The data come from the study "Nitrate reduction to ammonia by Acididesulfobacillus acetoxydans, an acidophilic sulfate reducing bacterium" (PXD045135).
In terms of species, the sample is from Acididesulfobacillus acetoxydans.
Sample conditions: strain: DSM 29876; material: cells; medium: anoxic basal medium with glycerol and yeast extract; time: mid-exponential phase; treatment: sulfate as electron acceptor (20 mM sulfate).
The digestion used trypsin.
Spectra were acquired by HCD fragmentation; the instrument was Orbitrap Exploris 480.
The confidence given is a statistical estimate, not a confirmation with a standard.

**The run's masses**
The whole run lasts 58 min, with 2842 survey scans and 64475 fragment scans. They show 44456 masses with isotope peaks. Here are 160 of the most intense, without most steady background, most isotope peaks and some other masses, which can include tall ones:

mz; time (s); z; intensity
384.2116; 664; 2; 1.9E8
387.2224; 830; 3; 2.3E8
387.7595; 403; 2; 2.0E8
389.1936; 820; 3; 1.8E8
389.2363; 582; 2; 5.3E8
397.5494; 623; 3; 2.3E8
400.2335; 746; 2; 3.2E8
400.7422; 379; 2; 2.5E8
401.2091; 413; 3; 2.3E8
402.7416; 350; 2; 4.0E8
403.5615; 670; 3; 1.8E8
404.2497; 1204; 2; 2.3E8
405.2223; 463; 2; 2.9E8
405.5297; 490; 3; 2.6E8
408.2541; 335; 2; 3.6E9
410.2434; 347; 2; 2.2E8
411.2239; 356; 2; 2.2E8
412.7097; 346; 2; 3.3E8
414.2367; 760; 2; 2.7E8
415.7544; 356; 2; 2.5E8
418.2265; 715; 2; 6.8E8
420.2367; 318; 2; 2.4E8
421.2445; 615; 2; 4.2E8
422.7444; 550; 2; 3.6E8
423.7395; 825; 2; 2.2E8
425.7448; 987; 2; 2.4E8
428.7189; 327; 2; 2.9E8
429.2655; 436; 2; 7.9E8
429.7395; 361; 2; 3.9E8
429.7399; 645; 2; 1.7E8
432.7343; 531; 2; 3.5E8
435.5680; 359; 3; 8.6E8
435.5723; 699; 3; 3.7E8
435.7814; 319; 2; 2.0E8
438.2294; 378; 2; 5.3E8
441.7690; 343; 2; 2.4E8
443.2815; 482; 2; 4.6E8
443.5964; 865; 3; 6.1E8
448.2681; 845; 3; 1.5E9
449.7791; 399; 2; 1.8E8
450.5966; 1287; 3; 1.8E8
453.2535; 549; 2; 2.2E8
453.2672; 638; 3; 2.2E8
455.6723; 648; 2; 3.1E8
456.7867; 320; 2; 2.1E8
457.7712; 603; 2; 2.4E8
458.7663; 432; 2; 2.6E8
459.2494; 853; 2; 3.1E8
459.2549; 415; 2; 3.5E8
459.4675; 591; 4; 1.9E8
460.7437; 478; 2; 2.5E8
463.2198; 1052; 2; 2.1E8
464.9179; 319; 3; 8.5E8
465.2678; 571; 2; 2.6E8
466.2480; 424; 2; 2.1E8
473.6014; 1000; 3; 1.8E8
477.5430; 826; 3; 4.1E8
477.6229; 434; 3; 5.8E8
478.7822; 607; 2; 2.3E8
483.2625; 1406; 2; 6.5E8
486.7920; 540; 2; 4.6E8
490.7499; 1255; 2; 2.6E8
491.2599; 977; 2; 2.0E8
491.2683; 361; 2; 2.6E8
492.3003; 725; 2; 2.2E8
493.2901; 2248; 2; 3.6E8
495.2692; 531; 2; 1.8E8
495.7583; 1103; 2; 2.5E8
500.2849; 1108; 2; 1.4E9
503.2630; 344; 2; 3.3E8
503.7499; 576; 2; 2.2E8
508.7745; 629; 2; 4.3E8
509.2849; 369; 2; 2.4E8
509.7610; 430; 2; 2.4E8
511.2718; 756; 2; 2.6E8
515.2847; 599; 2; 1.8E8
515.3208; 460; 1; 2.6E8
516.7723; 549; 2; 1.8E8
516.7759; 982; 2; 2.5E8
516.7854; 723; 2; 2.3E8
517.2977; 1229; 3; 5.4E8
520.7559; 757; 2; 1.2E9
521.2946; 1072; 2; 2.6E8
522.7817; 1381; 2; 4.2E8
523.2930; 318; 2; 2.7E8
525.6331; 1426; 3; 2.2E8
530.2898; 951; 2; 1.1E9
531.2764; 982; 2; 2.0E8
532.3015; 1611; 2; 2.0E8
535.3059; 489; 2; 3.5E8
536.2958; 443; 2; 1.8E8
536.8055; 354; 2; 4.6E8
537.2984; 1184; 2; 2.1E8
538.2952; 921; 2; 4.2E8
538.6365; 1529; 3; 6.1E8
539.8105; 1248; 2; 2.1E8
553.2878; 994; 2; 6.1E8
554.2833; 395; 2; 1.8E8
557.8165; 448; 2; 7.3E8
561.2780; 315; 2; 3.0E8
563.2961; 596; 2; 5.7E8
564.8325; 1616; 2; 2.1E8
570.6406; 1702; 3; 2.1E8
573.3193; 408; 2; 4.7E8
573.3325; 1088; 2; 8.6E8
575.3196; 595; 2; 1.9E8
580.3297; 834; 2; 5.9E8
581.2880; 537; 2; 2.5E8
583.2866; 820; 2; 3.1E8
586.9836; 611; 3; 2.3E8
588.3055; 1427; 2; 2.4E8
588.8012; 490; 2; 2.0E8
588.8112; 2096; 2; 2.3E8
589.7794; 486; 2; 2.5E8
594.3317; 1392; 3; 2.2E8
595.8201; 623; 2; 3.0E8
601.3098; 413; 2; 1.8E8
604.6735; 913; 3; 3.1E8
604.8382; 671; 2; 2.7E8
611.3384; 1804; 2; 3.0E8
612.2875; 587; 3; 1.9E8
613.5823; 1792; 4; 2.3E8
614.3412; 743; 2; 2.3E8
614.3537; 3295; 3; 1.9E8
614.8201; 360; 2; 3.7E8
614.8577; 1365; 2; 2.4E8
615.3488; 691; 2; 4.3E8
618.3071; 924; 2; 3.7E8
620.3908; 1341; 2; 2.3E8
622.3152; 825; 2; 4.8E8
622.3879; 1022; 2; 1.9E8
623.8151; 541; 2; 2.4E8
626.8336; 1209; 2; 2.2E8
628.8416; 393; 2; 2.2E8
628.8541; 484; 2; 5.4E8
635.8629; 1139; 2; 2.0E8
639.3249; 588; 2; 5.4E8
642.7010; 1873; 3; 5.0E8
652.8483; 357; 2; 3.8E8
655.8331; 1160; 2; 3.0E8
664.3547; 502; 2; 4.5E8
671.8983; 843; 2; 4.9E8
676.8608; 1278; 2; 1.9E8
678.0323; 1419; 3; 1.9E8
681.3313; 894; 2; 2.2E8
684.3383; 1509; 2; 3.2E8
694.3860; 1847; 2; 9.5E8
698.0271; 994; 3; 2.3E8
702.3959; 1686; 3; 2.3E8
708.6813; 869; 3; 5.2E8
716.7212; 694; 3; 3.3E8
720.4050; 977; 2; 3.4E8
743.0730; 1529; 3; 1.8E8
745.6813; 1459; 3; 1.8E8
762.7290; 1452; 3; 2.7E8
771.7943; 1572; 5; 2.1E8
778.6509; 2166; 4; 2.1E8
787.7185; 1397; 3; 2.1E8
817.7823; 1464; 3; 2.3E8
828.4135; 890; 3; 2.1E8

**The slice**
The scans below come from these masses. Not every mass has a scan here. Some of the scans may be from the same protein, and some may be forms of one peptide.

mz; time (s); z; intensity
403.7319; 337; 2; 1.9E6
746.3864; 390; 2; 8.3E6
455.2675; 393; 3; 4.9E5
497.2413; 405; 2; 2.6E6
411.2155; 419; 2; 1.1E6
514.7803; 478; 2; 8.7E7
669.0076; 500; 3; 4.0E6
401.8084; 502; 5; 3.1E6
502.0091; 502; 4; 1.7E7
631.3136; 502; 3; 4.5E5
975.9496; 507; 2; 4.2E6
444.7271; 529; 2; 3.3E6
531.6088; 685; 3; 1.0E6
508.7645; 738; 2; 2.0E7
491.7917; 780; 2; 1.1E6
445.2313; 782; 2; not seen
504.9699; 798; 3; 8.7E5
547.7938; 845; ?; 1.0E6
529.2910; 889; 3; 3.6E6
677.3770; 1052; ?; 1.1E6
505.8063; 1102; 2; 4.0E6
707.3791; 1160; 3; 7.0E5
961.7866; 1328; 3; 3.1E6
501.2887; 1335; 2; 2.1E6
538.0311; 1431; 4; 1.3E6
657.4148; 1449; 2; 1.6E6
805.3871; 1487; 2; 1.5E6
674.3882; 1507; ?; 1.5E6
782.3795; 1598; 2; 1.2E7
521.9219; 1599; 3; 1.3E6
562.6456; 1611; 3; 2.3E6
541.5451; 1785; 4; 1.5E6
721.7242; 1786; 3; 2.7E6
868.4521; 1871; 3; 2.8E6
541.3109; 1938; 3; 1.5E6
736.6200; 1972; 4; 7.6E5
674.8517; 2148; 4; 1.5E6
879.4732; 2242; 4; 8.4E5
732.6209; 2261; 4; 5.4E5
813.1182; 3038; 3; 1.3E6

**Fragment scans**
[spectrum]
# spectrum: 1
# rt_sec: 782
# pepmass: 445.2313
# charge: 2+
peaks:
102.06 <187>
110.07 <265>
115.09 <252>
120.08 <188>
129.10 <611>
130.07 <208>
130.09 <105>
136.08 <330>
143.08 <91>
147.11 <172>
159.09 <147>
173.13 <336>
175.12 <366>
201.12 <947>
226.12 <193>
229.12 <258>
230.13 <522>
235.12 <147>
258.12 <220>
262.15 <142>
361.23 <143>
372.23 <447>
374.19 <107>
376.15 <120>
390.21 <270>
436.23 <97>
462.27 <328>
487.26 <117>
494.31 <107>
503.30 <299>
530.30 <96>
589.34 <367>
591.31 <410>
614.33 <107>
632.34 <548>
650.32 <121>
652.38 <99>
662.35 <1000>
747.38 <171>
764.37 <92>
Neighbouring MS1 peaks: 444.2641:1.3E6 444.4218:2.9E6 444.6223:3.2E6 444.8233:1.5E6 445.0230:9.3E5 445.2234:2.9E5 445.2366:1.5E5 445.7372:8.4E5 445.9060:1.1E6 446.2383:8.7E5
Match: unassigned

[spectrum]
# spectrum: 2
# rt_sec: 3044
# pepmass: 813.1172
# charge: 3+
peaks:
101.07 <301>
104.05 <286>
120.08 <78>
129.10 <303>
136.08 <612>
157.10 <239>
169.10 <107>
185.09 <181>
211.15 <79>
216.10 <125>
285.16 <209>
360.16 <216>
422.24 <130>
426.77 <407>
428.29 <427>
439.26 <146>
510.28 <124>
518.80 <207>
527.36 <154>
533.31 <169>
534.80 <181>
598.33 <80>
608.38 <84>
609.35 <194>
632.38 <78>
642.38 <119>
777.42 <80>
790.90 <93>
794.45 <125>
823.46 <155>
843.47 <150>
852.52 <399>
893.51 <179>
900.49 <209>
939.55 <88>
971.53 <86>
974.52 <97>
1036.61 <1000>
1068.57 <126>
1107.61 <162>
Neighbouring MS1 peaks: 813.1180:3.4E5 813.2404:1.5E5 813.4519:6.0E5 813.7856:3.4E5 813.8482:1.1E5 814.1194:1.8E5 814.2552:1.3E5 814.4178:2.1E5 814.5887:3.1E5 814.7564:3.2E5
Match: GVQPLLDAVVDYMPSPLDVPAIK
How sure: 90%
Annotated peaks: 428.29 = y4+, 527.36 = y5+, 642.38 = y6+, 852.52 = y8+, 426.77 = y8++, 939.55 = y9+, 1036.61 = y10+, 518.80 = y10++, 157.10 = b2+, 285.16 = b3+, 608.38 = b6+, 794.45 = b8+, 893.51 = b9+, 1107.61 = b11+, 1068.57 = y20-NH3++, 777.42 = b8-NH3+, 129.10 = a2+, 169.10 = int PA, 185.09 = int PS, 211.15 = int PL, 439.26 = int PLLD, 101.07 = imm. Q, 104.05 = imm. M, 136.08 = imm. Y
Likely co-fragmented peptide: SKGLSGKDAEHILDEIGITVNKNTIPFDPAGPNVTSGIR, charge 5, m/z 813.04; its peaks: 533.31 = y5+, 632.38 = y6+, 843.47 = y8+, 900.49 = y9+, 971.53 = y10+

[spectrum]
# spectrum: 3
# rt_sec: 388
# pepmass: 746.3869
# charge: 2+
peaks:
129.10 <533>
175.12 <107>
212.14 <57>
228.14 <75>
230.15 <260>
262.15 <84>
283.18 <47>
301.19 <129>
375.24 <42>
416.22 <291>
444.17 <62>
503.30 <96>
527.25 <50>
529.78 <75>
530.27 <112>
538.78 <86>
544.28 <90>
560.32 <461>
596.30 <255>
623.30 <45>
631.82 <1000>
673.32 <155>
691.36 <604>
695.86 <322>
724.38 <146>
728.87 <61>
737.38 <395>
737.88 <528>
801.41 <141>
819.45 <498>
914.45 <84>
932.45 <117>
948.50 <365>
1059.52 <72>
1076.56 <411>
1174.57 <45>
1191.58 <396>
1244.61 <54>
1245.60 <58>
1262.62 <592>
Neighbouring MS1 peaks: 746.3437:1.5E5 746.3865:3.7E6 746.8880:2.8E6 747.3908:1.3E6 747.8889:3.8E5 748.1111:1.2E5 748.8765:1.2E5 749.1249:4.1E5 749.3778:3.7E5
Match: TKADQEKMGGALSR
How sure: 99%
Annotated peaks: 175.12 = y1+, 262.15 = y2+, 375.24 = y3+, 503.30 = y5+, 560.32 = y6+, 691.36 = y7+, 819.45 = y8+, 948.50 = y9+, 1076.56 = y10+, 538.78 = y10++, 1191.58 = y11+, 596.30 = y11++, 1262.62 = y12+, 631.82 = y12++, 695.86 = y13++, 230.15 = b2+, 301.19 = b3+, 416.22 = b4+, 544.28 = b5+, 673.32 = b6+, 801.41 = b7+, 932.45 = b8+, 529.78 = y10-H2O++, 530.27 = y10-NH3++, 1174.57 = y11-NH3+, 1244.61 = y12-H2O+, 1245.60 = y12-NH3+, 623.30 = y12-NH3++, 212.14 = b2-H2O+, 283.18 = b3-H2O+, 527.25 = b5-NH3+, 914.45 = b8-H2O+, 737.38 = precursor-H2O++, 737.88 = precursor-NH3++, 444.17 = int ADQE

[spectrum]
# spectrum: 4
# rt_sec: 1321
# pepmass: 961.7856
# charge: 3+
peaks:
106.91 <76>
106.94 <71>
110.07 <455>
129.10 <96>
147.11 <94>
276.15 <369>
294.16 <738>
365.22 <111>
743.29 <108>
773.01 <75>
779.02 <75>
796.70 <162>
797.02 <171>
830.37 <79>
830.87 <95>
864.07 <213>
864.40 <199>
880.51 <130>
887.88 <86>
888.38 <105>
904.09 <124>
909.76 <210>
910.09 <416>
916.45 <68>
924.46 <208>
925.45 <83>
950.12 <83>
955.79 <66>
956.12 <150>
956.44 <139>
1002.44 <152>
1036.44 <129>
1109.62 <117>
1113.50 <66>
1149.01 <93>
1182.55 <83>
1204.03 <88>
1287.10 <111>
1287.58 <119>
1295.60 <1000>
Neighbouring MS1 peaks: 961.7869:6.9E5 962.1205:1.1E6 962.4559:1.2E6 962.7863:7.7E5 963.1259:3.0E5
Match: GVHPETGENDQRHSDDTQPFSALAFK
How sure: 90%
Annotated peaks: 147.11 = y1+, 365.22 = y3+, 880.51 = y8+, 1109.62 = y10+, 924.46 = y16++, 1182.55 = y21++, 864.07 = y23+++, 909.76 = y24+++, 294.16 = b3+, 1036.44 = b10+, 830.37 = b15++, 887.88 = b16++, 1002.44 = b18++, 1295.60 = b24++, 1287.10 = y23-NH3++, 276.15 = b3-H2O+, 129.10 = a2+, 955.79 = precursor-H2O+++, 956.12 = precursor-NH3+++, 110.07 = imm. H, 830.87 = b15++ isotope, 888.38 = b16++ isotope, 910.09 = y24+++ isotope

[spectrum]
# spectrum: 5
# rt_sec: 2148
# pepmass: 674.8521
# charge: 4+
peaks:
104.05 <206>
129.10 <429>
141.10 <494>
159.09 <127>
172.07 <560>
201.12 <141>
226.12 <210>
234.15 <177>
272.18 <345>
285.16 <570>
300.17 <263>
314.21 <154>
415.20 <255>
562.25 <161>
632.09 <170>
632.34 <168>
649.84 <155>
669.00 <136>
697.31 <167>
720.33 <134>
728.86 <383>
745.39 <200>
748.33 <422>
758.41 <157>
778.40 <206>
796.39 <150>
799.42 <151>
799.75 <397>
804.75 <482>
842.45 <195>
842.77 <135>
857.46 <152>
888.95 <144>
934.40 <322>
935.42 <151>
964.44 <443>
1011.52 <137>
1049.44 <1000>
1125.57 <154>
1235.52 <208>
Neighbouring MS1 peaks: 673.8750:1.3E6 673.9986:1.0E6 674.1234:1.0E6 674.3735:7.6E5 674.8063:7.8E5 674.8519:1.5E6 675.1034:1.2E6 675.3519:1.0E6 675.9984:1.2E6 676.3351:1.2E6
Match: NGLPQGKFDALVSMLNSKVGNYESK
How sure: 90%
Annotated peaks: 234.15 = y2+, 697.31 = y6+, 796.39 = y7+, 1011.52 = y9+, 1125.57 = y10+, 728.86 = y13++, 778.40 = y14++, 804.75 = y22+++, 632.09 = y23++++, 172.07 = b2+, 285.16 = b3+, 842.45 = b8+, 129.10 = y1-H2O+, 104.05 = imm. M, 632.34 = y23++++ isotope
Likely co-fragmented peptide: IWDWWDENGK, charge 2, m/z 674.81; its peaks: 300.17 = b2+, 415.20 = b3+, 562.25 = y5+, 748.33 = y6+, 1049.44 = y8+, 1235.52 = y9+

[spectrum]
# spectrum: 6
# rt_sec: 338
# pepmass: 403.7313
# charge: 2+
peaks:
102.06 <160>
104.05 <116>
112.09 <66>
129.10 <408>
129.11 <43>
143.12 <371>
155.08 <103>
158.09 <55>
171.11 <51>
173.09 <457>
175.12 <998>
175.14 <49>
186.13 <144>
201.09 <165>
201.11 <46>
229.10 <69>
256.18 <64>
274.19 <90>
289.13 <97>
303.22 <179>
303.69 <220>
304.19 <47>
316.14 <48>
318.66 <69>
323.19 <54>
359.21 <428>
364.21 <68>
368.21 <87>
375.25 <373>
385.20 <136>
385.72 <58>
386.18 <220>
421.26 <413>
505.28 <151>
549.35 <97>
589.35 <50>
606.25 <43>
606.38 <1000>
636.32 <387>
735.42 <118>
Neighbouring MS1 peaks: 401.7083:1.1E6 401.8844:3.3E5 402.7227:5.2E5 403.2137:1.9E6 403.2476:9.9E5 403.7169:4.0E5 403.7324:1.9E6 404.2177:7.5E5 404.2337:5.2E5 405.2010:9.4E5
Match: AEGKFVR
How sure: 99%
Annotated peaks: 175.12 = y1+, 274.19 = y2+, 421.26 = y3+, 549.35 = y4+, 606.38 = y5+, 303.69 = y5++, 735.42 = y6+, 368.21 = y6++, 201.09 = b2+, 158.09 = y1-NH3+, 256.18 = y2-H2O+, 589.35 = y5-NH3+, 359.21 = y6-H2O++, 173.09 = a2+, 186.13 = int GK, 102.06 = imm. E, 112.09 = imm. R-NH3, 129.11 = imm. R

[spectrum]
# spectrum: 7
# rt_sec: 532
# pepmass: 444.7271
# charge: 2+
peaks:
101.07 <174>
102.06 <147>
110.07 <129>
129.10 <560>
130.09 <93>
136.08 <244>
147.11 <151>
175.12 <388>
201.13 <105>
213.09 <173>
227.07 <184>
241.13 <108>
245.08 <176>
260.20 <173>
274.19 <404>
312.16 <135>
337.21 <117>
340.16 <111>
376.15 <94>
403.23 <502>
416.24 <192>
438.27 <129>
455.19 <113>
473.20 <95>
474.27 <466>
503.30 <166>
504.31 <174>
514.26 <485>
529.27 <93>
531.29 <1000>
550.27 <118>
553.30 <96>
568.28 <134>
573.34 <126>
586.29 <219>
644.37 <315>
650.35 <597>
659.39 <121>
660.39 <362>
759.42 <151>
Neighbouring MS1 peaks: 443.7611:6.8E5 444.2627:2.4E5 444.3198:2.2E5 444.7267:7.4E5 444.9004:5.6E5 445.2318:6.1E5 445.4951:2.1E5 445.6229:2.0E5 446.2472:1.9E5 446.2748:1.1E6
Match: EDIQEVR
How sure: 99%
Annotated peaks: 175.12 = y1+, 274.19 = y2+, 403.23 = y3+, 531.29 = y4+, 644.37 = y5+, 245.08 = b2+, 514.26 = y4-NH3+, 227.07 = b2-H2O+, 102.06 = a1+, 101.07 = imm. Q

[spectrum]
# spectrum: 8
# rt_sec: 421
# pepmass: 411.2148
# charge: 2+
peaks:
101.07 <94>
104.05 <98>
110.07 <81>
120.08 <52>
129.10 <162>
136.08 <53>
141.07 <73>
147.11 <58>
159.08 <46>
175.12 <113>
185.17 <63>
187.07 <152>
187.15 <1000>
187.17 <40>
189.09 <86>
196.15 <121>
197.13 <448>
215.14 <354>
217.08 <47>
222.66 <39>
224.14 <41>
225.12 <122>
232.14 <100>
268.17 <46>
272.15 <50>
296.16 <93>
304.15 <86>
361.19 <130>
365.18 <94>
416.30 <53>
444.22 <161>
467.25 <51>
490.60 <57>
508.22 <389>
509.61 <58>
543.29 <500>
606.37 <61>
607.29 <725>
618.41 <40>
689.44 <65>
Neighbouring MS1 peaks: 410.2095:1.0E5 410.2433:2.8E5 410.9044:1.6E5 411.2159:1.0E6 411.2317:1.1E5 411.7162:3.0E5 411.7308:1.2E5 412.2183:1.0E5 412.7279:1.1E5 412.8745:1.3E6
Match: TLVM[+15.9949]EGR
How sure: 99%
Annotated peaks: 175.12 = y1+, 232.14 = y2+, 361.19 = y3+, 508.22 = y4+, 607.29 = y5+, 304.15 = y5++, 215.14 = b2+, 444.22 = y4-CH4SO+, 543.29 = y5-CH4SO+, 272.15 = y5-CH4SO++, 197.13 = b2-H2O+, 187.15 = a2+, 159.08 = int EG-CO, 187.07 = int EG, 104.05 = imm. M

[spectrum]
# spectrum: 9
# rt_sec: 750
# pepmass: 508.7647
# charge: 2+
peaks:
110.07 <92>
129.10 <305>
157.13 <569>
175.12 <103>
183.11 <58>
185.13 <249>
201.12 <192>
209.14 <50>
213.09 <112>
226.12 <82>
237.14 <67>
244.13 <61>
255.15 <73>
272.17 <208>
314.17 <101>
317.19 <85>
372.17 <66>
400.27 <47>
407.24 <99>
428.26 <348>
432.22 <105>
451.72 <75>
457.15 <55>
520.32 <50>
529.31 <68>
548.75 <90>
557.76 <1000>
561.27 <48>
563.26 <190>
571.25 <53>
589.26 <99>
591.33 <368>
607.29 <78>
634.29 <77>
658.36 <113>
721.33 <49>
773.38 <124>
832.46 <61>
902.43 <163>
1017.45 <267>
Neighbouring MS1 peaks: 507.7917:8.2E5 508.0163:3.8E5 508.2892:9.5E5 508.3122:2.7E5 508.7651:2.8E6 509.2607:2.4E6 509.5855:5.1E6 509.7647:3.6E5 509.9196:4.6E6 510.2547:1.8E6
Match: [-17.0265]-QADKYGVPR
How sure: 99%
Annotated peaks: 175.12 = y1+, 272.17 = y2+, 428.26 = y4+, 591.33 = y5+, 589.26 = b5+, 255.15 = y2-NH3+, 571.25 = b5-H2O+, 561.27 = a5+
Likely co-fragmented peptide: AIEVPDEDEEKPR, charge 3, m/z 509.58; its peaks: 185.13 = b2+, 314.17 = b3+, 400.27 = y3+, 529.31 = y4+, 658.36 = y5+, 773.38 = y6+, 902.43 = y7+, 1017.45 = y8+

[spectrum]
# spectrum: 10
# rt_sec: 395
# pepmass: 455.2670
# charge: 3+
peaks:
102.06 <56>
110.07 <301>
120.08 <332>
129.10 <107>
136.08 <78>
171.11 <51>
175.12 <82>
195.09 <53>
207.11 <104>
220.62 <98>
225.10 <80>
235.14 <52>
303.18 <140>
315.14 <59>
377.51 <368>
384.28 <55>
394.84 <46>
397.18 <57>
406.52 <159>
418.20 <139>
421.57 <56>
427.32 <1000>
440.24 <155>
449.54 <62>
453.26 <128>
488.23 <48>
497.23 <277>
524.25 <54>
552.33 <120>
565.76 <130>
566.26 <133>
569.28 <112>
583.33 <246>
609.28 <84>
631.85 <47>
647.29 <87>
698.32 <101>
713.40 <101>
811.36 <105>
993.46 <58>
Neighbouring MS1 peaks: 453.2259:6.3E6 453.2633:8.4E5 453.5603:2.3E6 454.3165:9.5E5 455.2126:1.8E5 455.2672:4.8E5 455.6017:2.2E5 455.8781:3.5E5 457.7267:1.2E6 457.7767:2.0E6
Match: RPAQVVSIHTQK
How sure: 90%
Annotated peaks: 713.40 = y6+, 453.26 = b4+, 552.33 = b5+, 129.10 = y1-H2O+, 110.07 = imm. H

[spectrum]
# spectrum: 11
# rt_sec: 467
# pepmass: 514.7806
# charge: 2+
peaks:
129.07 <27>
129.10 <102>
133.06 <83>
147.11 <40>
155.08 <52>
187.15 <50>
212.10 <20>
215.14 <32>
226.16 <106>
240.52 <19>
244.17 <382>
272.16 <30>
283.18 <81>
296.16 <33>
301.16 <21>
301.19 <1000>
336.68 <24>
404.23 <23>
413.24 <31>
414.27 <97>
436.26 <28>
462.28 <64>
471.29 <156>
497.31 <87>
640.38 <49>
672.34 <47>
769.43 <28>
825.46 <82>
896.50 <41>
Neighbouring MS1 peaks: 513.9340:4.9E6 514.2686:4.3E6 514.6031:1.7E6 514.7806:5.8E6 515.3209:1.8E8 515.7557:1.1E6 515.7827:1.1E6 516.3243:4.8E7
Match: IRQLEQGAGG
How sure: 90%
Annotated peaks: 133.06 = y2+, 640.38 = b5+, 825.46 = b7+, 413.24 = b7++, 896.50 = b8+, 404.23 = b7-H2O++

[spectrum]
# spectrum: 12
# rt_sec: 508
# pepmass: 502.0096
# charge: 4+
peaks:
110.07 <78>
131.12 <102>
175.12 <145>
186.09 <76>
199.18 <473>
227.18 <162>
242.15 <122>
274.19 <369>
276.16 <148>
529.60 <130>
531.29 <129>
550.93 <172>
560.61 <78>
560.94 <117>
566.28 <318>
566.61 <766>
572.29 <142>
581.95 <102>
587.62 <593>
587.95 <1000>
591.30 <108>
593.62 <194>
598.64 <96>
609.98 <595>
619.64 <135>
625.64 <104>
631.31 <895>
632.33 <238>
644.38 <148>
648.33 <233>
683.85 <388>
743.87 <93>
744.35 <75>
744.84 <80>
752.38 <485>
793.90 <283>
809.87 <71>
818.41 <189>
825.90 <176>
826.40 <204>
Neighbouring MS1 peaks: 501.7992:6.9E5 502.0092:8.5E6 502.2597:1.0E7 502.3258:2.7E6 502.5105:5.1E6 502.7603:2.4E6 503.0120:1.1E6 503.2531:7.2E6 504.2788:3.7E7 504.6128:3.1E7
Against scan 7, the neutral mass is about 1116.57 Da heavier. Shared peaks include that scan's y1+, y2+, y4+ and y5+.
Match: ILQM[+15.9949]HANHREDIQEVR
How sure: 99%
Annotated peaks: 175.12 = y1+, 274.19 = y2+, 531.29 = y4+, 644.38 = y5+, 591.30 = y9++, 648.33 = y10++, 683.85 = y11++, 752.38 = y12++, 825.90 = y13++, 550.93 = y13+++, 593.62 = y14+++, 631.31 = y15+++, 227.18 = b2+, 743.87 = y12-NH3++, 793.90 = y13-CH4SO++, 199.18 = a2+, 186.09 = int AN, 242.15 = int LQ, 110.07 = imm. H, 826.40 = y13++ isotope

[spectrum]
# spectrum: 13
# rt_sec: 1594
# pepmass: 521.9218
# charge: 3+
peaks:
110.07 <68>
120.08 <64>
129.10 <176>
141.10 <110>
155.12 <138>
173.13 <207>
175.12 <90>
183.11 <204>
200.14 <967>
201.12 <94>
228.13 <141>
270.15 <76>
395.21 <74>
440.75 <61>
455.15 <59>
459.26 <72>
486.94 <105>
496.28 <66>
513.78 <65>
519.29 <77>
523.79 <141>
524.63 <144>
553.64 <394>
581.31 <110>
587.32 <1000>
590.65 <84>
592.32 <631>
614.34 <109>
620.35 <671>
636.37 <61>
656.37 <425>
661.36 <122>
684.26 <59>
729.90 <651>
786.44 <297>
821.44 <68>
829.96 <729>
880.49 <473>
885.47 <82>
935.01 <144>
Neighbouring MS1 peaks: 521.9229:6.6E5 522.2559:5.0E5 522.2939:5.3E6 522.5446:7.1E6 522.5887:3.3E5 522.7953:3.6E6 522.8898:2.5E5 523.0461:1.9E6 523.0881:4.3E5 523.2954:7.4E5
Match: HSDDTQPFSALAFK
How sure: 90%
Annotated peaks: 183.11 = y3++, 636.37 = y6+, 440.75 = y8++, 455.15 = b4+, 684.26 = b6+, 129.10 = y1-H2O+, 110.07 = imm. H, 120.08 = imm. F

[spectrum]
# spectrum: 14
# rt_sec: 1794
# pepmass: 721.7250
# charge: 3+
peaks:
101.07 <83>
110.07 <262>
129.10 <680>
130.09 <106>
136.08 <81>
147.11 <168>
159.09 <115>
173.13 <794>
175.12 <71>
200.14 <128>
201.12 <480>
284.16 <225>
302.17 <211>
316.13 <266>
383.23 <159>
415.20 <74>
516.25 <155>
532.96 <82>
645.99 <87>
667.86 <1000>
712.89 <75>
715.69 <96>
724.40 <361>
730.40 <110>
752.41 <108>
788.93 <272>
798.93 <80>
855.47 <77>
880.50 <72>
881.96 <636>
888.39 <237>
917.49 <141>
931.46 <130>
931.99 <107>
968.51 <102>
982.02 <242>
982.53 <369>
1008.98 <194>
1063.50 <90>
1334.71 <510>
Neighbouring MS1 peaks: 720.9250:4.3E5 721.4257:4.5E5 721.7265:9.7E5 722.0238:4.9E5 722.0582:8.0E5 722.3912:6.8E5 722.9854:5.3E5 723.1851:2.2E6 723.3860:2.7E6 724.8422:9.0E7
Match: TVTVWEIPEEVKQKYASR
How sure: 99%
Annotated peaks: 175.12 = y1+, 752.41 = y6+, 880.50 = y7+, 1334.71 = y11+, 667.86 = y11++, 724.40 = y12++, 788.93 = y13++, 881.96 = y14++, 982.02 = y16++, 201.12 = b2+, 302.17 = b3+, 284.16 = b3-H2O+, 383.23 = b4-H2O+, 173.13 = a2+, 316.13 = int WE, 415.20 = int VWE, 516.25 = int TVWE, 101.07 = imm. Q, 136.08 = imm. Y, 159.09 = imm. W, 982.53 = y16++ isotope

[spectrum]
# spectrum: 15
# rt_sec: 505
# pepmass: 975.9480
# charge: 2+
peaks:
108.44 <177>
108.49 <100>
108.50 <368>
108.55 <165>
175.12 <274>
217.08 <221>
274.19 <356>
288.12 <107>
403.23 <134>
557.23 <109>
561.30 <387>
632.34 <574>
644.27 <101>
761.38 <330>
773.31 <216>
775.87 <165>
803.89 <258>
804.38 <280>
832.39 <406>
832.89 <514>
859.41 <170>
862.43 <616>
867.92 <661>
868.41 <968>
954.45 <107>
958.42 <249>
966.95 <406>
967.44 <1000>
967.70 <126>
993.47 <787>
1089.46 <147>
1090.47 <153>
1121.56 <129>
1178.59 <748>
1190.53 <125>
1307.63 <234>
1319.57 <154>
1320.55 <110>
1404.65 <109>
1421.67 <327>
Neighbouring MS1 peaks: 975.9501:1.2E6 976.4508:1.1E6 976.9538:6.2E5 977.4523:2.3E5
Match: SEAGGQNEGKMTEAGTEVR
How sure: 99%
Annotated peaks: 175.12 = y1+, 274.19 = y2+, 403.23 = y3+, 561.30 = y5+, 632.34 = y6+, 761.38 = y7+, 862.43 = y8+, 993.47 = y9+, 1121.56 = y10+, 1178.59 = y11+, 1307.63 = y12+, 1421.67 = y13+, 803.89 = y15++, 832.39 = y16++, 867.92 = y17++, 217.08 = b2+, 288.12 = b3+, 644.27 = b7+, 773.31 = b8+, 958.42 = b10+, 1089.46 = b11+, 1190.53 = b12+, 1319.57 = b13+, 1404.65 = y13-NH3+, 859.41 = y17-NH3++, 966.95 = precursor-H2O++, 967.44 = precursor-NH3++, 832.89 = y16++ isotope, 868.41 = y17++ isotope, 1090.47 = b11+ isotope

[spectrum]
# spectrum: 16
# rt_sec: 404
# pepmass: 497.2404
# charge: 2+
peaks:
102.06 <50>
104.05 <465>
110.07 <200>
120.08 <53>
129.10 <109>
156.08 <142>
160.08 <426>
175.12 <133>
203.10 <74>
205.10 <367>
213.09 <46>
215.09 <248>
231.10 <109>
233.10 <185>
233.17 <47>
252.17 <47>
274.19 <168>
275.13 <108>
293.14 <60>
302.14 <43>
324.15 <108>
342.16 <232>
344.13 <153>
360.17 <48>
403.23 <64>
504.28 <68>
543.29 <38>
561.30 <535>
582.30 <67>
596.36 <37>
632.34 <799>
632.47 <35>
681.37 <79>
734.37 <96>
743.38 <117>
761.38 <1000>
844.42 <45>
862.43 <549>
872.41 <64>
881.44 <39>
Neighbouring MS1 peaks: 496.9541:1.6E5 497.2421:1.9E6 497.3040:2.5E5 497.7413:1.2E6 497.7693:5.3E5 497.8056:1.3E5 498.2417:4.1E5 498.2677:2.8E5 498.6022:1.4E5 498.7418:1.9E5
Compared with scan 15, the neutral mass is about 957.42 Da lighter. The peaks in common include scan 15's y1+, y2+, y3+, y5+, y6+, y7+ and y8+.
Match: MTEAGTEVR
How sure: 99%
Annotated peaks: 175.12 = y1+, 274.19 = y2+, 403.23 = y3+, 504.28 = y4+, 561.30 = y5+, 632.34 = y6+, 761.38 = y7+, 862.43 = y8+, 233.10 = b2+, 543.29 = y5-H2O+, 743.38 = y7-H2O+, 844.42 = y8-H2O+, 215.09 = b2-H2O+, 344.13 = b3-H2O+, 205.10 = a2+, 203.10 = int TE-CO, 213.09 = int TE-H2O, 231.10 = int TE, 302.14 = int TEA, 102.06 = imm. E, 104.05 = imm. M

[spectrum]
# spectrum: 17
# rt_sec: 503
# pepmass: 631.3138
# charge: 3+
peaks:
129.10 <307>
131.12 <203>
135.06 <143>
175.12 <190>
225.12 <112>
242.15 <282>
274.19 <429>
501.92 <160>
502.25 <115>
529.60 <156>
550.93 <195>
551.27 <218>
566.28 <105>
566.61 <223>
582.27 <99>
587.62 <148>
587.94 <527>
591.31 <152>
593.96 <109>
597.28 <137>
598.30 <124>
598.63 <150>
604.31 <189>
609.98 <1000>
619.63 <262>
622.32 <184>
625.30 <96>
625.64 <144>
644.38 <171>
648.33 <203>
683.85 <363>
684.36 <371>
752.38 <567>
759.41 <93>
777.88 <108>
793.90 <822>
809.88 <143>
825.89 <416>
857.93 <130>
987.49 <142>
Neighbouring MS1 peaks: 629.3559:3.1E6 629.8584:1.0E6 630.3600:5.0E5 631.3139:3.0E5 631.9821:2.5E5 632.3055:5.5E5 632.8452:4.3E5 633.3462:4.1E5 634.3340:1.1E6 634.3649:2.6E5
Relative to scan 12, this peptide measures about 113.09 Da lighter. The two peak together, so the shorter may have broken off the longer in the ion source. Shared peaks include that scan's y2+, y5+, y9++, y10++, y11++, y12++, y13++ and y13+++.
Match: LQM[+15.9949]HANHREDIQEVR
How sure: 98%
Annotated peaks: 175.12 = y1+, 274.19 = y2+, 644.38 = y5+, 759.41 = y6+, 591.31 = y9++, 648.33 = y10++, 683.85 = y11++, 752.38 = y12++, 501.92 = y12+++, 825.89 = y13++, 550.93 = y13+++, 242.15 = b2+, 597.28 = b5+, 809.88 = b13++, 793.90 = y13-CH4SO++, 225.12 = b2-NH3+, 609.98 = precursor-CH4SO+++, 625.64 = precursor-NH3+++, 551.27 = y13+++ isotope

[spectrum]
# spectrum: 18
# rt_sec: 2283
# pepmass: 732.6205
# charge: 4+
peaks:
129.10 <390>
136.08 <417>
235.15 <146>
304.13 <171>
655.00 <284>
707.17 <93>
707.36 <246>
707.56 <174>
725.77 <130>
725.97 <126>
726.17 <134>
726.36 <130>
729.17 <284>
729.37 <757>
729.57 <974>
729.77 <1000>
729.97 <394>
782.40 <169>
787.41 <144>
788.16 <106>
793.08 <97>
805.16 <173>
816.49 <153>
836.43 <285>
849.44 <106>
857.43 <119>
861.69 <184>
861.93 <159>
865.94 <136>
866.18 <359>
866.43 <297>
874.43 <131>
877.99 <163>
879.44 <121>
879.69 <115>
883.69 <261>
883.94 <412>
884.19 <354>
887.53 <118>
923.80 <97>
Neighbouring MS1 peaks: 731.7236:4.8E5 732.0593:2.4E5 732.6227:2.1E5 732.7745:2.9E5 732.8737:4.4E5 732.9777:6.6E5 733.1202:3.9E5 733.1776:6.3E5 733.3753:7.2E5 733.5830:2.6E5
Match: GTYVMMFDHYEDVPKNIAEGIITKR
How sure: 60%
Not ruled out: none of these, probability 40%
Annotated peaks: 816.49 = y7+, 887.53 = y8+, 836.43 = y21+++, 923.80 = y23+++, 304.13 = b3-H2O+, 136.08 = imm. Y

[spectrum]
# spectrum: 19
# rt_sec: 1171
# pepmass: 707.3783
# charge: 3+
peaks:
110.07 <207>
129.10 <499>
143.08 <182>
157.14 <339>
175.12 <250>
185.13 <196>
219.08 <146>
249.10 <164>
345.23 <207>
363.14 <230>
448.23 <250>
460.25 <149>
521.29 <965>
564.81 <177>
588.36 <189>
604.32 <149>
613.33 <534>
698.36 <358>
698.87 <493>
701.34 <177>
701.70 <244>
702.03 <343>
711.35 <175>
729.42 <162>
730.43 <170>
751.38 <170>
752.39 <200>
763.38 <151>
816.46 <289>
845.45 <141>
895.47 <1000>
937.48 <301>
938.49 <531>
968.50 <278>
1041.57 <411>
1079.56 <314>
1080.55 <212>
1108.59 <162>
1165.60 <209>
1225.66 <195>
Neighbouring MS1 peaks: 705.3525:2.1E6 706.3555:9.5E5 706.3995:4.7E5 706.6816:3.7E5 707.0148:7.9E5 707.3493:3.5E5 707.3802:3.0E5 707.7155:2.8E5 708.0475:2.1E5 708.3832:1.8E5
Match: ALLDRNPDPSPQDIKDGIR
How sure: 99%
Annotated peaks: 175.12 = y1+, 345.23 = y3+, 460.25 = y4+, 588.36 = y5+, 816.46 = y7+, 1041.57 = y9+, 521.29 = y9++, 564.81 = y10++, 1225.66 = y11+, 613.33 = y11++, 968.50 = y17++, 185.13 = b2+, 895.47 = b8+, 448.23 = b8++, 1079.56 = b10+, 604.32 = y11-H2O++, 845.45 = y15-H2O++, 701.34 = b13-H2O++, 157.14 = a2+, 701.70 = precursor-NH3+++, 702.03 = precursor-NH3+++ isotope

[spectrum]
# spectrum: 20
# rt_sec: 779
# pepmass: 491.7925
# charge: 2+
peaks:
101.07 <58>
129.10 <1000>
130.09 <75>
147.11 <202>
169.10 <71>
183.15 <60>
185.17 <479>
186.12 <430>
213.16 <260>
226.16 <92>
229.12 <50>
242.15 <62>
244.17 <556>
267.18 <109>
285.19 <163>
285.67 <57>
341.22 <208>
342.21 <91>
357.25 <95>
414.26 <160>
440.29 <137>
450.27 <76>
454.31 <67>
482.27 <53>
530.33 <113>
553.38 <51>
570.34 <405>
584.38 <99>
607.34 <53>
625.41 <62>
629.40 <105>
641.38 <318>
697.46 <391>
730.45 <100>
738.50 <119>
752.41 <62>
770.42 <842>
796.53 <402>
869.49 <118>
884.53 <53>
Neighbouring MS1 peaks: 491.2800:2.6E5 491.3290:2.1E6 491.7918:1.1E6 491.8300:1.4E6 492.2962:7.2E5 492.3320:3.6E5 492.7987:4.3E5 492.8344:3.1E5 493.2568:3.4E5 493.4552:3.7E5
Match: IVEAPLQGR
How sure: 99%
Annotated peaks: 570.34 = y5+, 285.67 = y5++, 641.38 = y6+, 770.42 = y7+, 869.49 = y8+, 213.16 = b2+, 342.21 = b3+, 752.41 = y7-H2O+, 185.17 = a2+, 101.07 = imm. Q
Likely co-fragmented peptide: GKVLQVLPK, charge 2, m/z 491.33; its peaks: 147.11 = y1+, 186.12 = b2+, 244.17 = y2+, 285.19 = b3+, 357.25 = y3+, 625.41 = b6+, 697.46 = y6+, 796.53 = y7+

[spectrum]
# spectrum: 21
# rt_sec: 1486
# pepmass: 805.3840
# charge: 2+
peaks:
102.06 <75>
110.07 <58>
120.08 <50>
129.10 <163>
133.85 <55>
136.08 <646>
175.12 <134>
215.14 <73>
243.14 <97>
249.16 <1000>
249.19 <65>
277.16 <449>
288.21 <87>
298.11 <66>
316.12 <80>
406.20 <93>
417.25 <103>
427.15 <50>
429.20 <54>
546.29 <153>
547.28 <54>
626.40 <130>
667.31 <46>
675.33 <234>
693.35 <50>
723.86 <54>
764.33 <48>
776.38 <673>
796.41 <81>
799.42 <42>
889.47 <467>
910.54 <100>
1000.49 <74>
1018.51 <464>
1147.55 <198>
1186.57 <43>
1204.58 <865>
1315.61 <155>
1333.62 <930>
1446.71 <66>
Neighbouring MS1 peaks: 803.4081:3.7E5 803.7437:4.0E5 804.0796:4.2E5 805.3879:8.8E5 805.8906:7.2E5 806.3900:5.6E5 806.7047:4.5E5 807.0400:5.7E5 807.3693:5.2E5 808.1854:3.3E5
Match: YLEGEELTEEEIR
How sure: 99%
Annotated peaks: 175.12 = y1+, 288.21 = y2+, 417.25 = y3+, 546.29 = y4+, 675.33 = y5+, 776.38 = y6+, 889.47 = y7+, 1018.51 = y8+, 1147.55 = y9+, 1204.58 = y10+, 1333.62 = y11+, 667.31 = y11++, 1446.71 = y12+, 723.86 = y12++, 277.16 = b2+, 406.20 = b3+, 1000.49 = y8-H2O+, 1186.57 = y10-H2O+, 1315.61 = y11-H2O+, 249.16 = a2+, 215.14 = int LT, 243.14 = int LE, 298.11 = int EGE-H2O, 316.12 = int EGE, 429.20 = int LEGE, 102.06 = imm. E, 136.08 = imm. Y

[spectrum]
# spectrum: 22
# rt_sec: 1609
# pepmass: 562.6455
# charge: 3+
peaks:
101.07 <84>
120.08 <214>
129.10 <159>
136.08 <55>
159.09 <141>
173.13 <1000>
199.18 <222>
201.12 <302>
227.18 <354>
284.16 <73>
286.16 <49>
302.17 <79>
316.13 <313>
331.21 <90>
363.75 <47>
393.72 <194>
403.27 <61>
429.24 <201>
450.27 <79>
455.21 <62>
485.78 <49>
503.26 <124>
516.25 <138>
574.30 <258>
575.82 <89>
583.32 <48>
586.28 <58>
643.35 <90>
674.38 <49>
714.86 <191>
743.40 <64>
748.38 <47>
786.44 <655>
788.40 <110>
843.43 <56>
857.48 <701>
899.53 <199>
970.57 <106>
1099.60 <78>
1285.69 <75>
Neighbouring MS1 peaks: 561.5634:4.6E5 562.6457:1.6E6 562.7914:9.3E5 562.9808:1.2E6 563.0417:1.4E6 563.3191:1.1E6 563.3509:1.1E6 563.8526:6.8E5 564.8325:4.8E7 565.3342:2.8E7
Against scan 14, the neutral mass is about 477.24 Da lighter. Shared peaks include scan 14's b2+ and b3+. Moved by the same mass, divided by the ion's charge: scan 14's y7+ to 403.27 (y3+ here), y11+ to 857.48 (y7+ here), y11++ to 429.24 (y7++ here), y12++ to 485.78 (y8++ here), y14++ to 643.35 (y10++ here).
Match: TVTVWEIPEEVKQK
How sure: 99%
Annotated peaks: 403.27 = y3+, 857.48 = y7+, 429.24 = y7++, 970.57 = y8+, 485.78 = y8++, 1099.60 = y9+, 1285.69 = y10+, 643.35 = y10++, 743.40 = y12++, 201.12 = b2+, 302.17 = b3+, 129.10 = y1-H2O+, 284.16 = b3-H2O+, 173.13 = a2+, 286.16 = int VW, 316.13 = int WE, 455.21 = int PEEV, 516.25 = int TVWE, 583.32 = int PEEVK, 101.07 = imm. Q, 159.09 = imm. W

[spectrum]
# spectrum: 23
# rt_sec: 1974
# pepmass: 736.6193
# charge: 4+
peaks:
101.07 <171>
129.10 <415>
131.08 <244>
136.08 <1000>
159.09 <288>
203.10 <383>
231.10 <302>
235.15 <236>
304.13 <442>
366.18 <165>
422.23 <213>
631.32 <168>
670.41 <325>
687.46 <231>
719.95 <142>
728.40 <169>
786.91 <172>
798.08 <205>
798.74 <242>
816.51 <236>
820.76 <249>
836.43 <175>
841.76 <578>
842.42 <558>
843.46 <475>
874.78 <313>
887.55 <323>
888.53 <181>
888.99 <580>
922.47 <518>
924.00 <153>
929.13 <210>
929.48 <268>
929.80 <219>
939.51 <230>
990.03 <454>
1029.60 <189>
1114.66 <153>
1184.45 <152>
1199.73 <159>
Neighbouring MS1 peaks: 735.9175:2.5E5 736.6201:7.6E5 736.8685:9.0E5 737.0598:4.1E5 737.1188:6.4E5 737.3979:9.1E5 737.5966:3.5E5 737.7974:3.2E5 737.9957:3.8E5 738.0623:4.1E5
Match: GTYVMM[+15.9949]FDHYEDVPKNIAEGIITKR
How sure: 45%
Not ruled out: GTYVM[+15.9949]MFDHYEDVPKNIAEGIITKR, probability 45%
Localization is not certain.
Annotated peaks for the first candidate: 687.46 = y6+, 816.51 = y7+, 887.55 = y8+, 1114.66 = y10+, 670.41 = y12++, 719.95 = y13++, 798.08 = y20+++, 841.76 = y21+++, 874.78 = y22+++, 929.13 = y23+++, 304.13 = b3-H2O+, 131.08 = a2+, 136.08 = imm. Y

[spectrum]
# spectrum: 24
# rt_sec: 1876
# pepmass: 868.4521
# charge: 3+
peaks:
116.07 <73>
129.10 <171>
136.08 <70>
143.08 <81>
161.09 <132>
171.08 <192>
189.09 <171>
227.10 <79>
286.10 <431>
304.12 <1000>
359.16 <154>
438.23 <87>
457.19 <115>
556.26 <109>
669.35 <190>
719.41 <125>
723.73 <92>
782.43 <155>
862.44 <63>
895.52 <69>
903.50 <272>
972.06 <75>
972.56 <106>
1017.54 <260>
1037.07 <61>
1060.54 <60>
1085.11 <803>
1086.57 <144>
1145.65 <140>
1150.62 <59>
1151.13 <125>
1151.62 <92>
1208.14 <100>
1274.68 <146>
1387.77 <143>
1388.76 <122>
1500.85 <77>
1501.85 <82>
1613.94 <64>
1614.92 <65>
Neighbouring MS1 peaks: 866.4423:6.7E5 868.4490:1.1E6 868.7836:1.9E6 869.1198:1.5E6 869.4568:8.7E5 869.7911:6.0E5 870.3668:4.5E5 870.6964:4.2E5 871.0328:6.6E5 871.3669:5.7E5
Match: STDMPETEVLIIEKNPSPLAYGAK
How sure: 99%
Annotated peaks: 438.23 = y4+, 719.41 = y7+, 903.50 = y9+, 1017.54 = y10+, 1145.65 = y11+, 1274.68 = y12+, 1387.77 = y13+, 1500.85 = y14+, 1613.94 = y15+, 972.06 = y18++, 1085.11 = y20++, 1150.62 = y21++, 1208.14 = y22++, 189.09 = b2+, 304.12 = b3+, 129.10 = y1-H2O+, 171.08 = b2-H2O+, 286.10 = b3-H2O+, 161.09 = a2+, 862.44 = precursor-H2O+++, 227.10 = int PE, 556.26 = int PETEV, 669.35 = int PETEVL, 136.08 = imm. Y, 972.56 = y18++ isotope, 1501.85 = y14+ isotope

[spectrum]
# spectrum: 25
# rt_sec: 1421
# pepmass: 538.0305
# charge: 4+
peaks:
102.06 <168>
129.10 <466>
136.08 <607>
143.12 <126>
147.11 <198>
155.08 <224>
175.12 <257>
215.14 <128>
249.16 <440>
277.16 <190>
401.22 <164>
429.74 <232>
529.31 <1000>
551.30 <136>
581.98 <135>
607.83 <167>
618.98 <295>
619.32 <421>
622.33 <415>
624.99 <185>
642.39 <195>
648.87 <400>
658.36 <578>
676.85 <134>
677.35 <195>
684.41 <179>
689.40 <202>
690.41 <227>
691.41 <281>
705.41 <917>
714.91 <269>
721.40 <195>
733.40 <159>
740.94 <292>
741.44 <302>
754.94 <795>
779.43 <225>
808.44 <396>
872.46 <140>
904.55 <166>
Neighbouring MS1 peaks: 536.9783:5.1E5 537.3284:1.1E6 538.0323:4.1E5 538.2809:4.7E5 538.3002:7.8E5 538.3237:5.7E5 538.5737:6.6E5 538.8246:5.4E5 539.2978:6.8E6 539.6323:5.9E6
Match: YLEGEELTEEEIRGGIRR
How sure: 90%
Annotated peaks: 175.12 = y1+, 607.83 = y10++, 658.36 = y11++, 714.91 = y12++, 779.43 = y13++, 872.46 = y15++, 581.98 = y15+++, 624.99 = y16+++, 277.16 = b2+, 249.16 = a2+, 102.06 = imm. E, 136.08 = imm. Y

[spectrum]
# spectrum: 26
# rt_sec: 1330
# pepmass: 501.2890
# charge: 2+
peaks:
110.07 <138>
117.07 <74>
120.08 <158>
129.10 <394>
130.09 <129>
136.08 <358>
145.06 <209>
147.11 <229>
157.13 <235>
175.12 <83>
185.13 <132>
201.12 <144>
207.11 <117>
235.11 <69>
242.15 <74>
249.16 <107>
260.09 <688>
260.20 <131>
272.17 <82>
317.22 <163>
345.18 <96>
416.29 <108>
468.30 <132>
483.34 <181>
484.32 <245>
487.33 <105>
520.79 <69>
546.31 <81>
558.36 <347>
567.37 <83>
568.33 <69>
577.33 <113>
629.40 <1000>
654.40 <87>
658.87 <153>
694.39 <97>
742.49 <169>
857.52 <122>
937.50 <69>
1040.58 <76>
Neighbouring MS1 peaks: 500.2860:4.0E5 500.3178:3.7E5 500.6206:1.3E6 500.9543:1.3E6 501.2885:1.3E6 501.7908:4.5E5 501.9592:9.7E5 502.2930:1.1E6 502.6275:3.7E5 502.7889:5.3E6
Match: SGDIAAAVGLK
How sure: 99%
Annotated peaks: 147.11 = y1+, 260.20 = y2+, 317.22 = y3+, 416.29 = y4+, 487.33 = y5+, 558.36 = y6+, 629.40 = y7+, 742.49 = y8+, 857.52 = y9+, 145.06 = b2+, 260.09 = b3+, 129.10 = y1-H2O+, 130.09 = y1-NH3+, 117.07 = a2+, 157.13 = int IA-CO, 185.13 = int IA, 242.15 = int AAV
Likely co-fragmented peptide: RLPTVSFEDKLAK, charge 3, m/z 501.96; its peaks: 468.30 = b4+, 567.37 = b5+, 654.40 = b6+, 937.50 = y8+

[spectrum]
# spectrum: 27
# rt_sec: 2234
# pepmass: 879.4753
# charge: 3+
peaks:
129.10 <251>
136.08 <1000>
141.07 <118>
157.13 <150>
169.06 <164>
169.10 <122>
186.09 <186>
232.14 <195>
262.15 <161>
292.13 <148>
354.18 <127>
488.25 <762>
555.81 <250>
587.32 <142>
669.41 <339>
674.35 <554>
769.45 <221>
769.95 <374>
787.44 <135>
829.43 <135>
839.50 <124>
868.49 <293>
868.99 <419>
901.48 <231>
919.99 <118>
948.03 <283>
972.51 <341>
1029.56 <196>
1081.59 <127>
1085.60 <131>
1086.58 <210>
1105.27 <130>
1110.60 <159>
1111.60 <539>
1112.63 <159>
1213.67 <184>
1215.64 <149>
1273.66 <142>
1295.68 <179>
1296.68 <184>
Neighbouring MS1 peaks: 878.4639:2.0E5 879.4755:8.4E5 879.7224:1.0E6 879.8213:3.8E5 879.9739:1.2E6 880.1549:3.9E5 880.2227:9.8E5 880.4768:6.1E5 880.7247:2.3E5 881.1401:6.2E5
Match: AIAFKDLALGYAYQNGTGIGGPLIGR
How sure: 60%
Not ruled out: ILNLKSESQDLRERPEGAEARPK, probability 10%; none of these, probability 30%
The evidence is split between these peptides.
Annotated peaks for the first candidate: 232.14 = y2+, 669.41 = y7+, 839.50 = y9+, 1111.60 = y12+, 157.13 = a2+, 136.08 = imm. Y
Likely co-fragmented peptide: ANPALLDRVMVDYYGTPTPVKQLANLSVPESR, charge 4, m/z 879.47; its peaks: 186.09 = b2+, 262.15 = y2+, 354.18 = b4+, 488.25 = y4+, 587.32 = y5+, 674.35 = y6+, 901.48 = y8+, 972.51 = y9+, 1081.59 = b10+, 1085.60 = y10+, 1295.68 = b12+

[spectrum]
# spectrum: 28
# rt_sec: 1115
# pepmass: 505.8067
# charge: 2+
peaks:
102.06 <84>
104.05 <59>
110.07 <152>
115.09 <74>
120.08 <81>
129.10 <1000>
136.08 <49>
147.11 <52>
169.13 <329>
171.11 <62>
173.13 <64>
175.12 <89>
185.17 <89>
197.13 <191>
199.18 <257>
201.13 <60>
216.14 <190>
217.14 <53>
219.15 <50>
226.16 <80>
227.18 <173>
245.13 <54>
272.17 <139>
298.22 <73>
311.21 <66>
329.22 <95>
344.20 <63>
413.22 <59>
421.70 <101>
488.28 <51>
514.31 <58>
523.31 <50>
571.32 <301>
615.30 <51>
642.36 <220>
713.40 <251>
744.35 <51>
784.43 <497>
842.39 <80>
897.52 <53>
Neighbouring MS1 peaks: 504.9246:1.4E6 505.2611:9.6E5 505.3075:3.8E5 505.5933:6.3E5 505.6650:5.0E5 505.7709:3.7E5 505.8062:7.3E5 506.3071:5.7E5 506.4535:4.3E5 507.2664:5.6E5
Match: LLAAAGIEPR
How sure: 99%
Annotated peaks: 175.12 = y1+, 272.17 = y2+, 514.31 = y4+, 571.32 = y5+, 642.36 = y6+, 713.40 = y7+, 784.43 = y8+, 897.52 = y9+, 227.18 = b2+, 298.22 = b3+, 199.18 = a2+, 102.06 = imm. E

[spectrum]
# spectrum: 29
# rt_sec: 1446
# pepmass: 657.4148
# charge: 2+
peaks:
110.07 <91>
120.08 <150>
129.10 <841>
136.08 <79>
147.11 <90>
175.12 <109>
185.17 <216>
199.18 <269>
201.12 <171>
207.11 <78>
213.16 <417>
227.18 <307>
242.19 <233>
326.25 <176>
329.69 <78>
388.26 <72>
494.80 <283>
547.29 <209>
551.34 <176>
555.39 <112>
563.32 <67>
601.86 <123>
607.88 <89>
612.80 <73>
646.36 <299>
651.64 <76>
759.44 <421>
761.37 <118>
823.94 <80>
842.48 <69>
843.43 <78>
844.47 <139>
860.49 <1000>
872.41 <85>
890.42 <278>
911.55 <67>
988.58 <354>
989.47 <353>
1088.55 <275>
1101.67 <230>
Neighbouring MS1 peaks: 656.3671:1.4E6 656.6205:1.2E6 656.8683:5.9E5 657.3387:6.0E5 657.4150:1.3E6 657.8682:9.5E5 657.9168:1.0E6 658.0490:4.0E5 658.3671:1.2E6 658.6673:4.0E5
Match: VLLKTLVTEAAR
How sure: 99%
Annotated peaks: 175.12 = y1+, 547.29 = y5+, 646.36 = y6+, 759.44 = y7+, 860.49 = y8+, 988.58 = y9+, 494.80 = y9++, 1101.67 = y10+, 551.34 = y10++, 607.88 = y11++, 213.16 = b2+, 326.25 = b3+, 555.39 = b5+, 842.48 = y8-H2O+, 185.17 = a2+, 201.12 = int VT, 242.19 = int LK
Likely co-fragmented peptide: LLVVEEEDGLAK, charge 2, m/z 657.87; its peaks: 147.11 = y1+, 227.18 = b2+, 388.26 = y4+, 761.37 = y7+, 890.42 = y8+, 1088.55 = y10+

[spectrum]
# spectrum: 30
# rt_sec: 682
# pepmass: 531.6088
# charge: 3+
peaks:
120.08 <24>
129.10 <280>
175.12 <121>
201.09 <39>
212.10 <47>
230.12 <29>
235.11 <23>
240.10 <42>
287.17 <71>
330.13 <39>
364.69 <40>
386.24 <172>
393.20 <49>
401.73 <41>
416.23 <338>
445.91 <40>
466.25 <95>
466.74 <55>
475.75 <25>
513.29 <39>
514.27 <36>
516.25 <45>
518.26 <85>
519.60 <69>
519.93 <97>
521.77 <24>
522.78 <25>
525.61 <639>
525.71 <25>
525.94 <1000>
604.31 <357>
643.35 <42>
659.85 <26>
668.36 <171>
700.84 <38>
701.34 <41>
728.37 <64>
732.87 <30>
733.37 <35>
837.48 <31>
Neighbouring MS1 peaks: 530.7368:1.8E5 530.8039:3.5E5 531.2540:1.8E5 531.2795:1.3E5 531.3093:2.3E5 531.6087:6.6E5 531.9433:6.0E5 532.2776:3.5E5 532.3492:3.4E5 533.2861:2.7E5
Match: QEKFEEAAITRDR
How sure: 99%
Annotated peaks: 175.12 = y1+, 401.73 = y7++, 466.25 = y8++, 604.31 = y10++, 668.36 = y11++, 445.91 = y11+++, 732.87 = y12++, 643.35 = y5-NH3+, 521.77 = y9-H2O++, 659.85 = y11-NH3++, 240.10 = b2-H2O+, 516.25 = b4-NH3+, 700.84 = b12-H2O++, 701.34 = b12-NH3++, 230.12 = a2+, 525.61 = precursor-H2O+++, 525.94 = precursor-NH3+++, 201.09 = int EA, 330.13 = int EEA, 120.08 = imm. F, 733.37 = y12++ isotope

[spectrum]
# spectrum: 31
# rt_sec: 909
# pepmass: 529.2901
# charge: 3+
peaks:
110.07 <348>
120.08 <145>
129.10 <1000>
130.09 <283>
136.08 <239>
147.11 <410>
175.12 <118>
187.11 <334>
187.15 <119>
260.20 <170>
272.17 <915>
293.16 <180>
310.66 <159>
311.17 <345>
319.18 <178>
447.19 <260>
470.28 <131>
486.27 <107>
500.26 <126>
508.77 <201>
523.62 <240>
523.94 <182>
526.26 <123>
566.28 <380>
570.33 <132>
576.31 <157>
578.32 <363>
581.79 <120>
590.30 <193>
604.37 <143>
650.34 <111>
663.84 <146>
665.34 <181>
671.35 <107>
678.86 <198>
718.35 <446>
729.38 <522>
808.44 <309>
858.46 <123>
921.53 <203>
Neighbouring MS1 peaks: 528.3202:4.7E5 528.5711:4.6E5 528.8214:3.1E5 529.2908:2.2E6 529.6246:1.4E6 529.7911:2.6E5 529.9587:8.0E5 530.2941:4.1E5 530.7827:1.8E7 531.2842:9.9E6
Match: KTSNPHITHYFIK
How sure: 99%
Annotated peaks: 147.11 = y1+, 260.20 = y2+, 570.33 = y4+, 808.44 = y6+, 921.53 = y7+, 578.32 = y9++, 678.86 = y11++, 729.38 = y12++, 665.34 = b6+, 508.77 = b9++, 590.30 = b10++, 663.84 = b11++, 129.10 = y1-H2O+, 130.09 = y1-NH3+, 500.26 = b9-NH3++, 581.79 = b10-NH3++, 523.62 = precursor-NH3+++, 110.07 = imm. H, 120.08 = imm. F, 136.08 = imm. Y

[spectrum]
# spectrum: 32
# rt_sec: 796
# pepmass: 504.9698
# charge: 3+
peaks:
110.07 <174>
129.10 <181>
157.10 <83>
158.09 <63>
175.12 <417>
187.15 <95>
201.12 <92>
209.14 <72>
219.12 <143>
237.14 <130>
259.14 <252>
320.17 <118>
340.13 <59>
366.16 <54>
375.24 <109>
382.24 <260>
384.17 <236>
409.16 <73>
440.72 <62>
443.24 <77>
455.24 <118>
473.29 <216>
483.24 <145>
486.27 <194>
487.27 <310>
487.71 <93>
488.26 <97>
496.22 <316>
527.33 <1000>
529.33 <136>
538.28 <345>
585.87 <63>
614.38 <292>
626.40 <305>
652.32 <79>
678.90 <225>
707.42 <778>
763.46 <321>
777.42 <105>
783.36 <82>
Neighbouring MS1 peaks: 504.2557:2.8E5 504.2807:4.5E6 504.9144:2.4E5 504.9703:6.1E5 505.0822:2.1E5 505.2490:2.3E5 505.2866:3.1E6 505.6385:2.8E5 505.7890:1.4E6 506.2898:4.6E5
Match: VGEGIVLGRETVKR
How sure: 90%
Annotated peaks: 175.12 = y1+, 529.33 = y9++, 585.87 = y10++, 614.38 = y11++, 678.90 = y12++, 707.42 = y13++, 157.10 = b2+, 158.09 = y1-NH3+, 129.10 = a2+, 486.27 = int RETV
Likely co-fragmented peptide: M[+15.9949]VHVPVVGR, charge 2, m/z 505.29; its peaks: 384.17 = b3+, 483.24 = b4+, 527.33 = y5+, 626.40 = y6+, 763.46 = y7+

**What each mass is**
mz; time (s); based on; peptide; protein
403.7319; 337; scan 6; AEGKFVR; fusA
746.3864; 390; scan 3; TKADQEKMGGALSR; fusA
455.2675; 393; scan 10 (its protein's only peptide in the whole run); RPAQVVSIHTQK; sepF (rests on one peptide)
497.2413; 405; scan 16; MTEAGTEVR; Aldehyde oxidase and xanthine dehydrogenase, a/b hammerhead domain protein (A0A8S0WR06)
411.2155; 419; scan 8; TLVM[+15.9949]EGR; 4-hydroxybenzoyl-CoA reductase subunit alpha (A0A8S0WN18)
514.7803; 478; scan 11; IRQLEQGAGG; UvrB/UvrC protein (A0A8S0WW49)
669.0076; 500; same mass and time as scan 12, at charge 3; ILQM[+15.9949]HANHREDIQEVR; fusA
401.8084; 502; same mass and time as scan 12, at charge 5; ILQM[+15.9949]HANHREDIQEVR; fusA
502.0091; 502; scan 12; ILQM[+15.9949]HANHREDIQEVR; fusA
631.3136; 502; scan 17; LQM[+15.9949]HANHREDIQEVR; fusA
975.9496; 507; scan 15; SEAGGQNEGKMTEAGTEVR; Aldehyde oxidase and xanthine dehydrogenase, a/b hammerhead domain protein (A0A8S0WR06)
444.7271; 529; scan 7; EDIQEVR; fusA
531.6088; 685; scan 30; QEKFEEAAITRDR; UvrB/UvrC protein (A0A8S0WW49)
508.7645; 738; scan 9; [-17.0265]-QADKYGVPR; fusA
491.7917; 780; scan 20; IVEAPLQGR; 4Fe-4S ferredoxin, iron-sulfur binding domain protein (A0A8S0VWI9)
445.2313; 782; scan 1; not assigned; -
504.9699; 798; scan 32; VGEGIVLGRETVKR; Alanine racemase (A0A8S0X3L7)
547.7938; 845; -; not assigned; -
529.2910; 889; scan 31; KTSNPHITHYFIK; Maebl (A0A8S0WQ07)
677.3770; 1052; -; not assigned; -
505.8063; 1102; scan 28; LLAAAGIEPR; 4Fe-4S ferredoxin, iron-sulfur binding domain protein (A0A8S0VWI9)
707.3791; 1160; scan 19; ALLDRNPDPSPQDIKDGIR; Aldehyde oxidase and xanthine dehydrogenase, a/b hammerhead domain protein (A0A8S0WR06)
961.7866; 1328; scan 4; GVHPETGENDQRHSDDTQPFSALAFK; fusA
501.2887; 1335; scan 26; SGDIAAAVGLK; fusA
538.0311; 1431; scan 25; YLEGEELTEEEIRGGIRR; fusA
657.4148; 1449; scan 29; VLLKTLVTEAAR; Aldehyde oxidase and xanthine dehydrogenase, a/b hammerhead domain protein (A0A8S0WR06)
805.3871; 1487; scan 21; YLEGEELTEEEIR; fusA
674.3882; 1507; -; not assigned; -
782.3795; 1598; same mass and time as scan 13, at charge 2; HSDDTQPFSALAFK; fusA
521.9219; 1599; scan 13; HSDDTQPFSALAFK; fusA
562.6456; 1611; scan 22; TVTVWEIPEEVKQK; 4Fe-4S ferredoxin, iron-sulfur binding domain protein (A0A8S0VWI9)
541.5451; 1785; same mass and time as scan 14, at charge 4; TVTVWEIPEEVKQKYASR; 4Fe-4S ferredoxin, iron-sulfur binding domain protein (A0A8S0VWI9)
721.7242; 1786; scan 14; TVTVWEIPEEVKQKYASR; 4Fe-4S ferredoxin, iron-sulfur binding domain protein (A0A8S0VWI9)
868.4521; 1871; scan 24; STDMPETEVLIIEKNPSPLAYGAK; Aldehyde oxidase and xanthine dehydrogenase, a/b hammerhead domain protein (A0A8S0WR06)
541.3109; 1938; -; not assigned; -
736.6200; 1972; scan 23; GTYVMM[+15.9949]FDHYEDVPKNIAEGIITKR (site uncertain); fusA
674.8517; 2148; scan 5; NGLPQGKFDALVSMLNSKVGNYESK; Prokaryotic membrane lipoprotein lipid attachment site profile (A0A8S0X0P2)
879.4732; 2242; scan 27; AIAFKDLALGYAYQNGTGIGGPLIGR (uncertain); 4-hydroxybenzoyl-CoA reductase subunit alpha (A0A8S0WN18), if the peptide is right
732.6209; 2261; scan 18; GTYVMMFDHYEDVPKNIAEGIITKR (uncertain); fusA, if the peptide is right
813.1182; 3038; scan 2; GVQPLLDAVVDYMPSPLDVPAIK; fusA

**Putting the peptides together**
- Scans 2, 3, 4, 6, 7, 9, 12, 13, 17, 21, 23, 25 and 26: 13 peptides of Elongation factor G (fusA, A0A8S0W1Y7). These scans cover residues 122-130, 229-246, 266-314, 354-380, 415-428, 491-497 and 665-689 of its 692 residues. Scan 18 may belong here too.
- Scans 11 and 30: 2 peptides of UvrB/UvrC protein (DEACI_0690, A0A8S0WW49). These scans cover residues 144-166 of its 166 residues.
- Scans 14, 20, 22 and 28: 4 peptides of 4Fe-4S ferredoxin, iron-sulfur binding domain protein (DEACI_1576, A0A8S0VWI9). These scans cover residues 143-152, 164-181 and 195-203 of its 206 residues.
- Scans 15, 16, 19, 24 and 29: 5 peptides of Aldehyde oxidase and xanthine dehydrogenase, a/b hammerhead domain protein (DEACI_0286, A0A8S0WR06). These scans cover residues 106-124, 203-214, 788-811 and 853-871 of its 882 residues.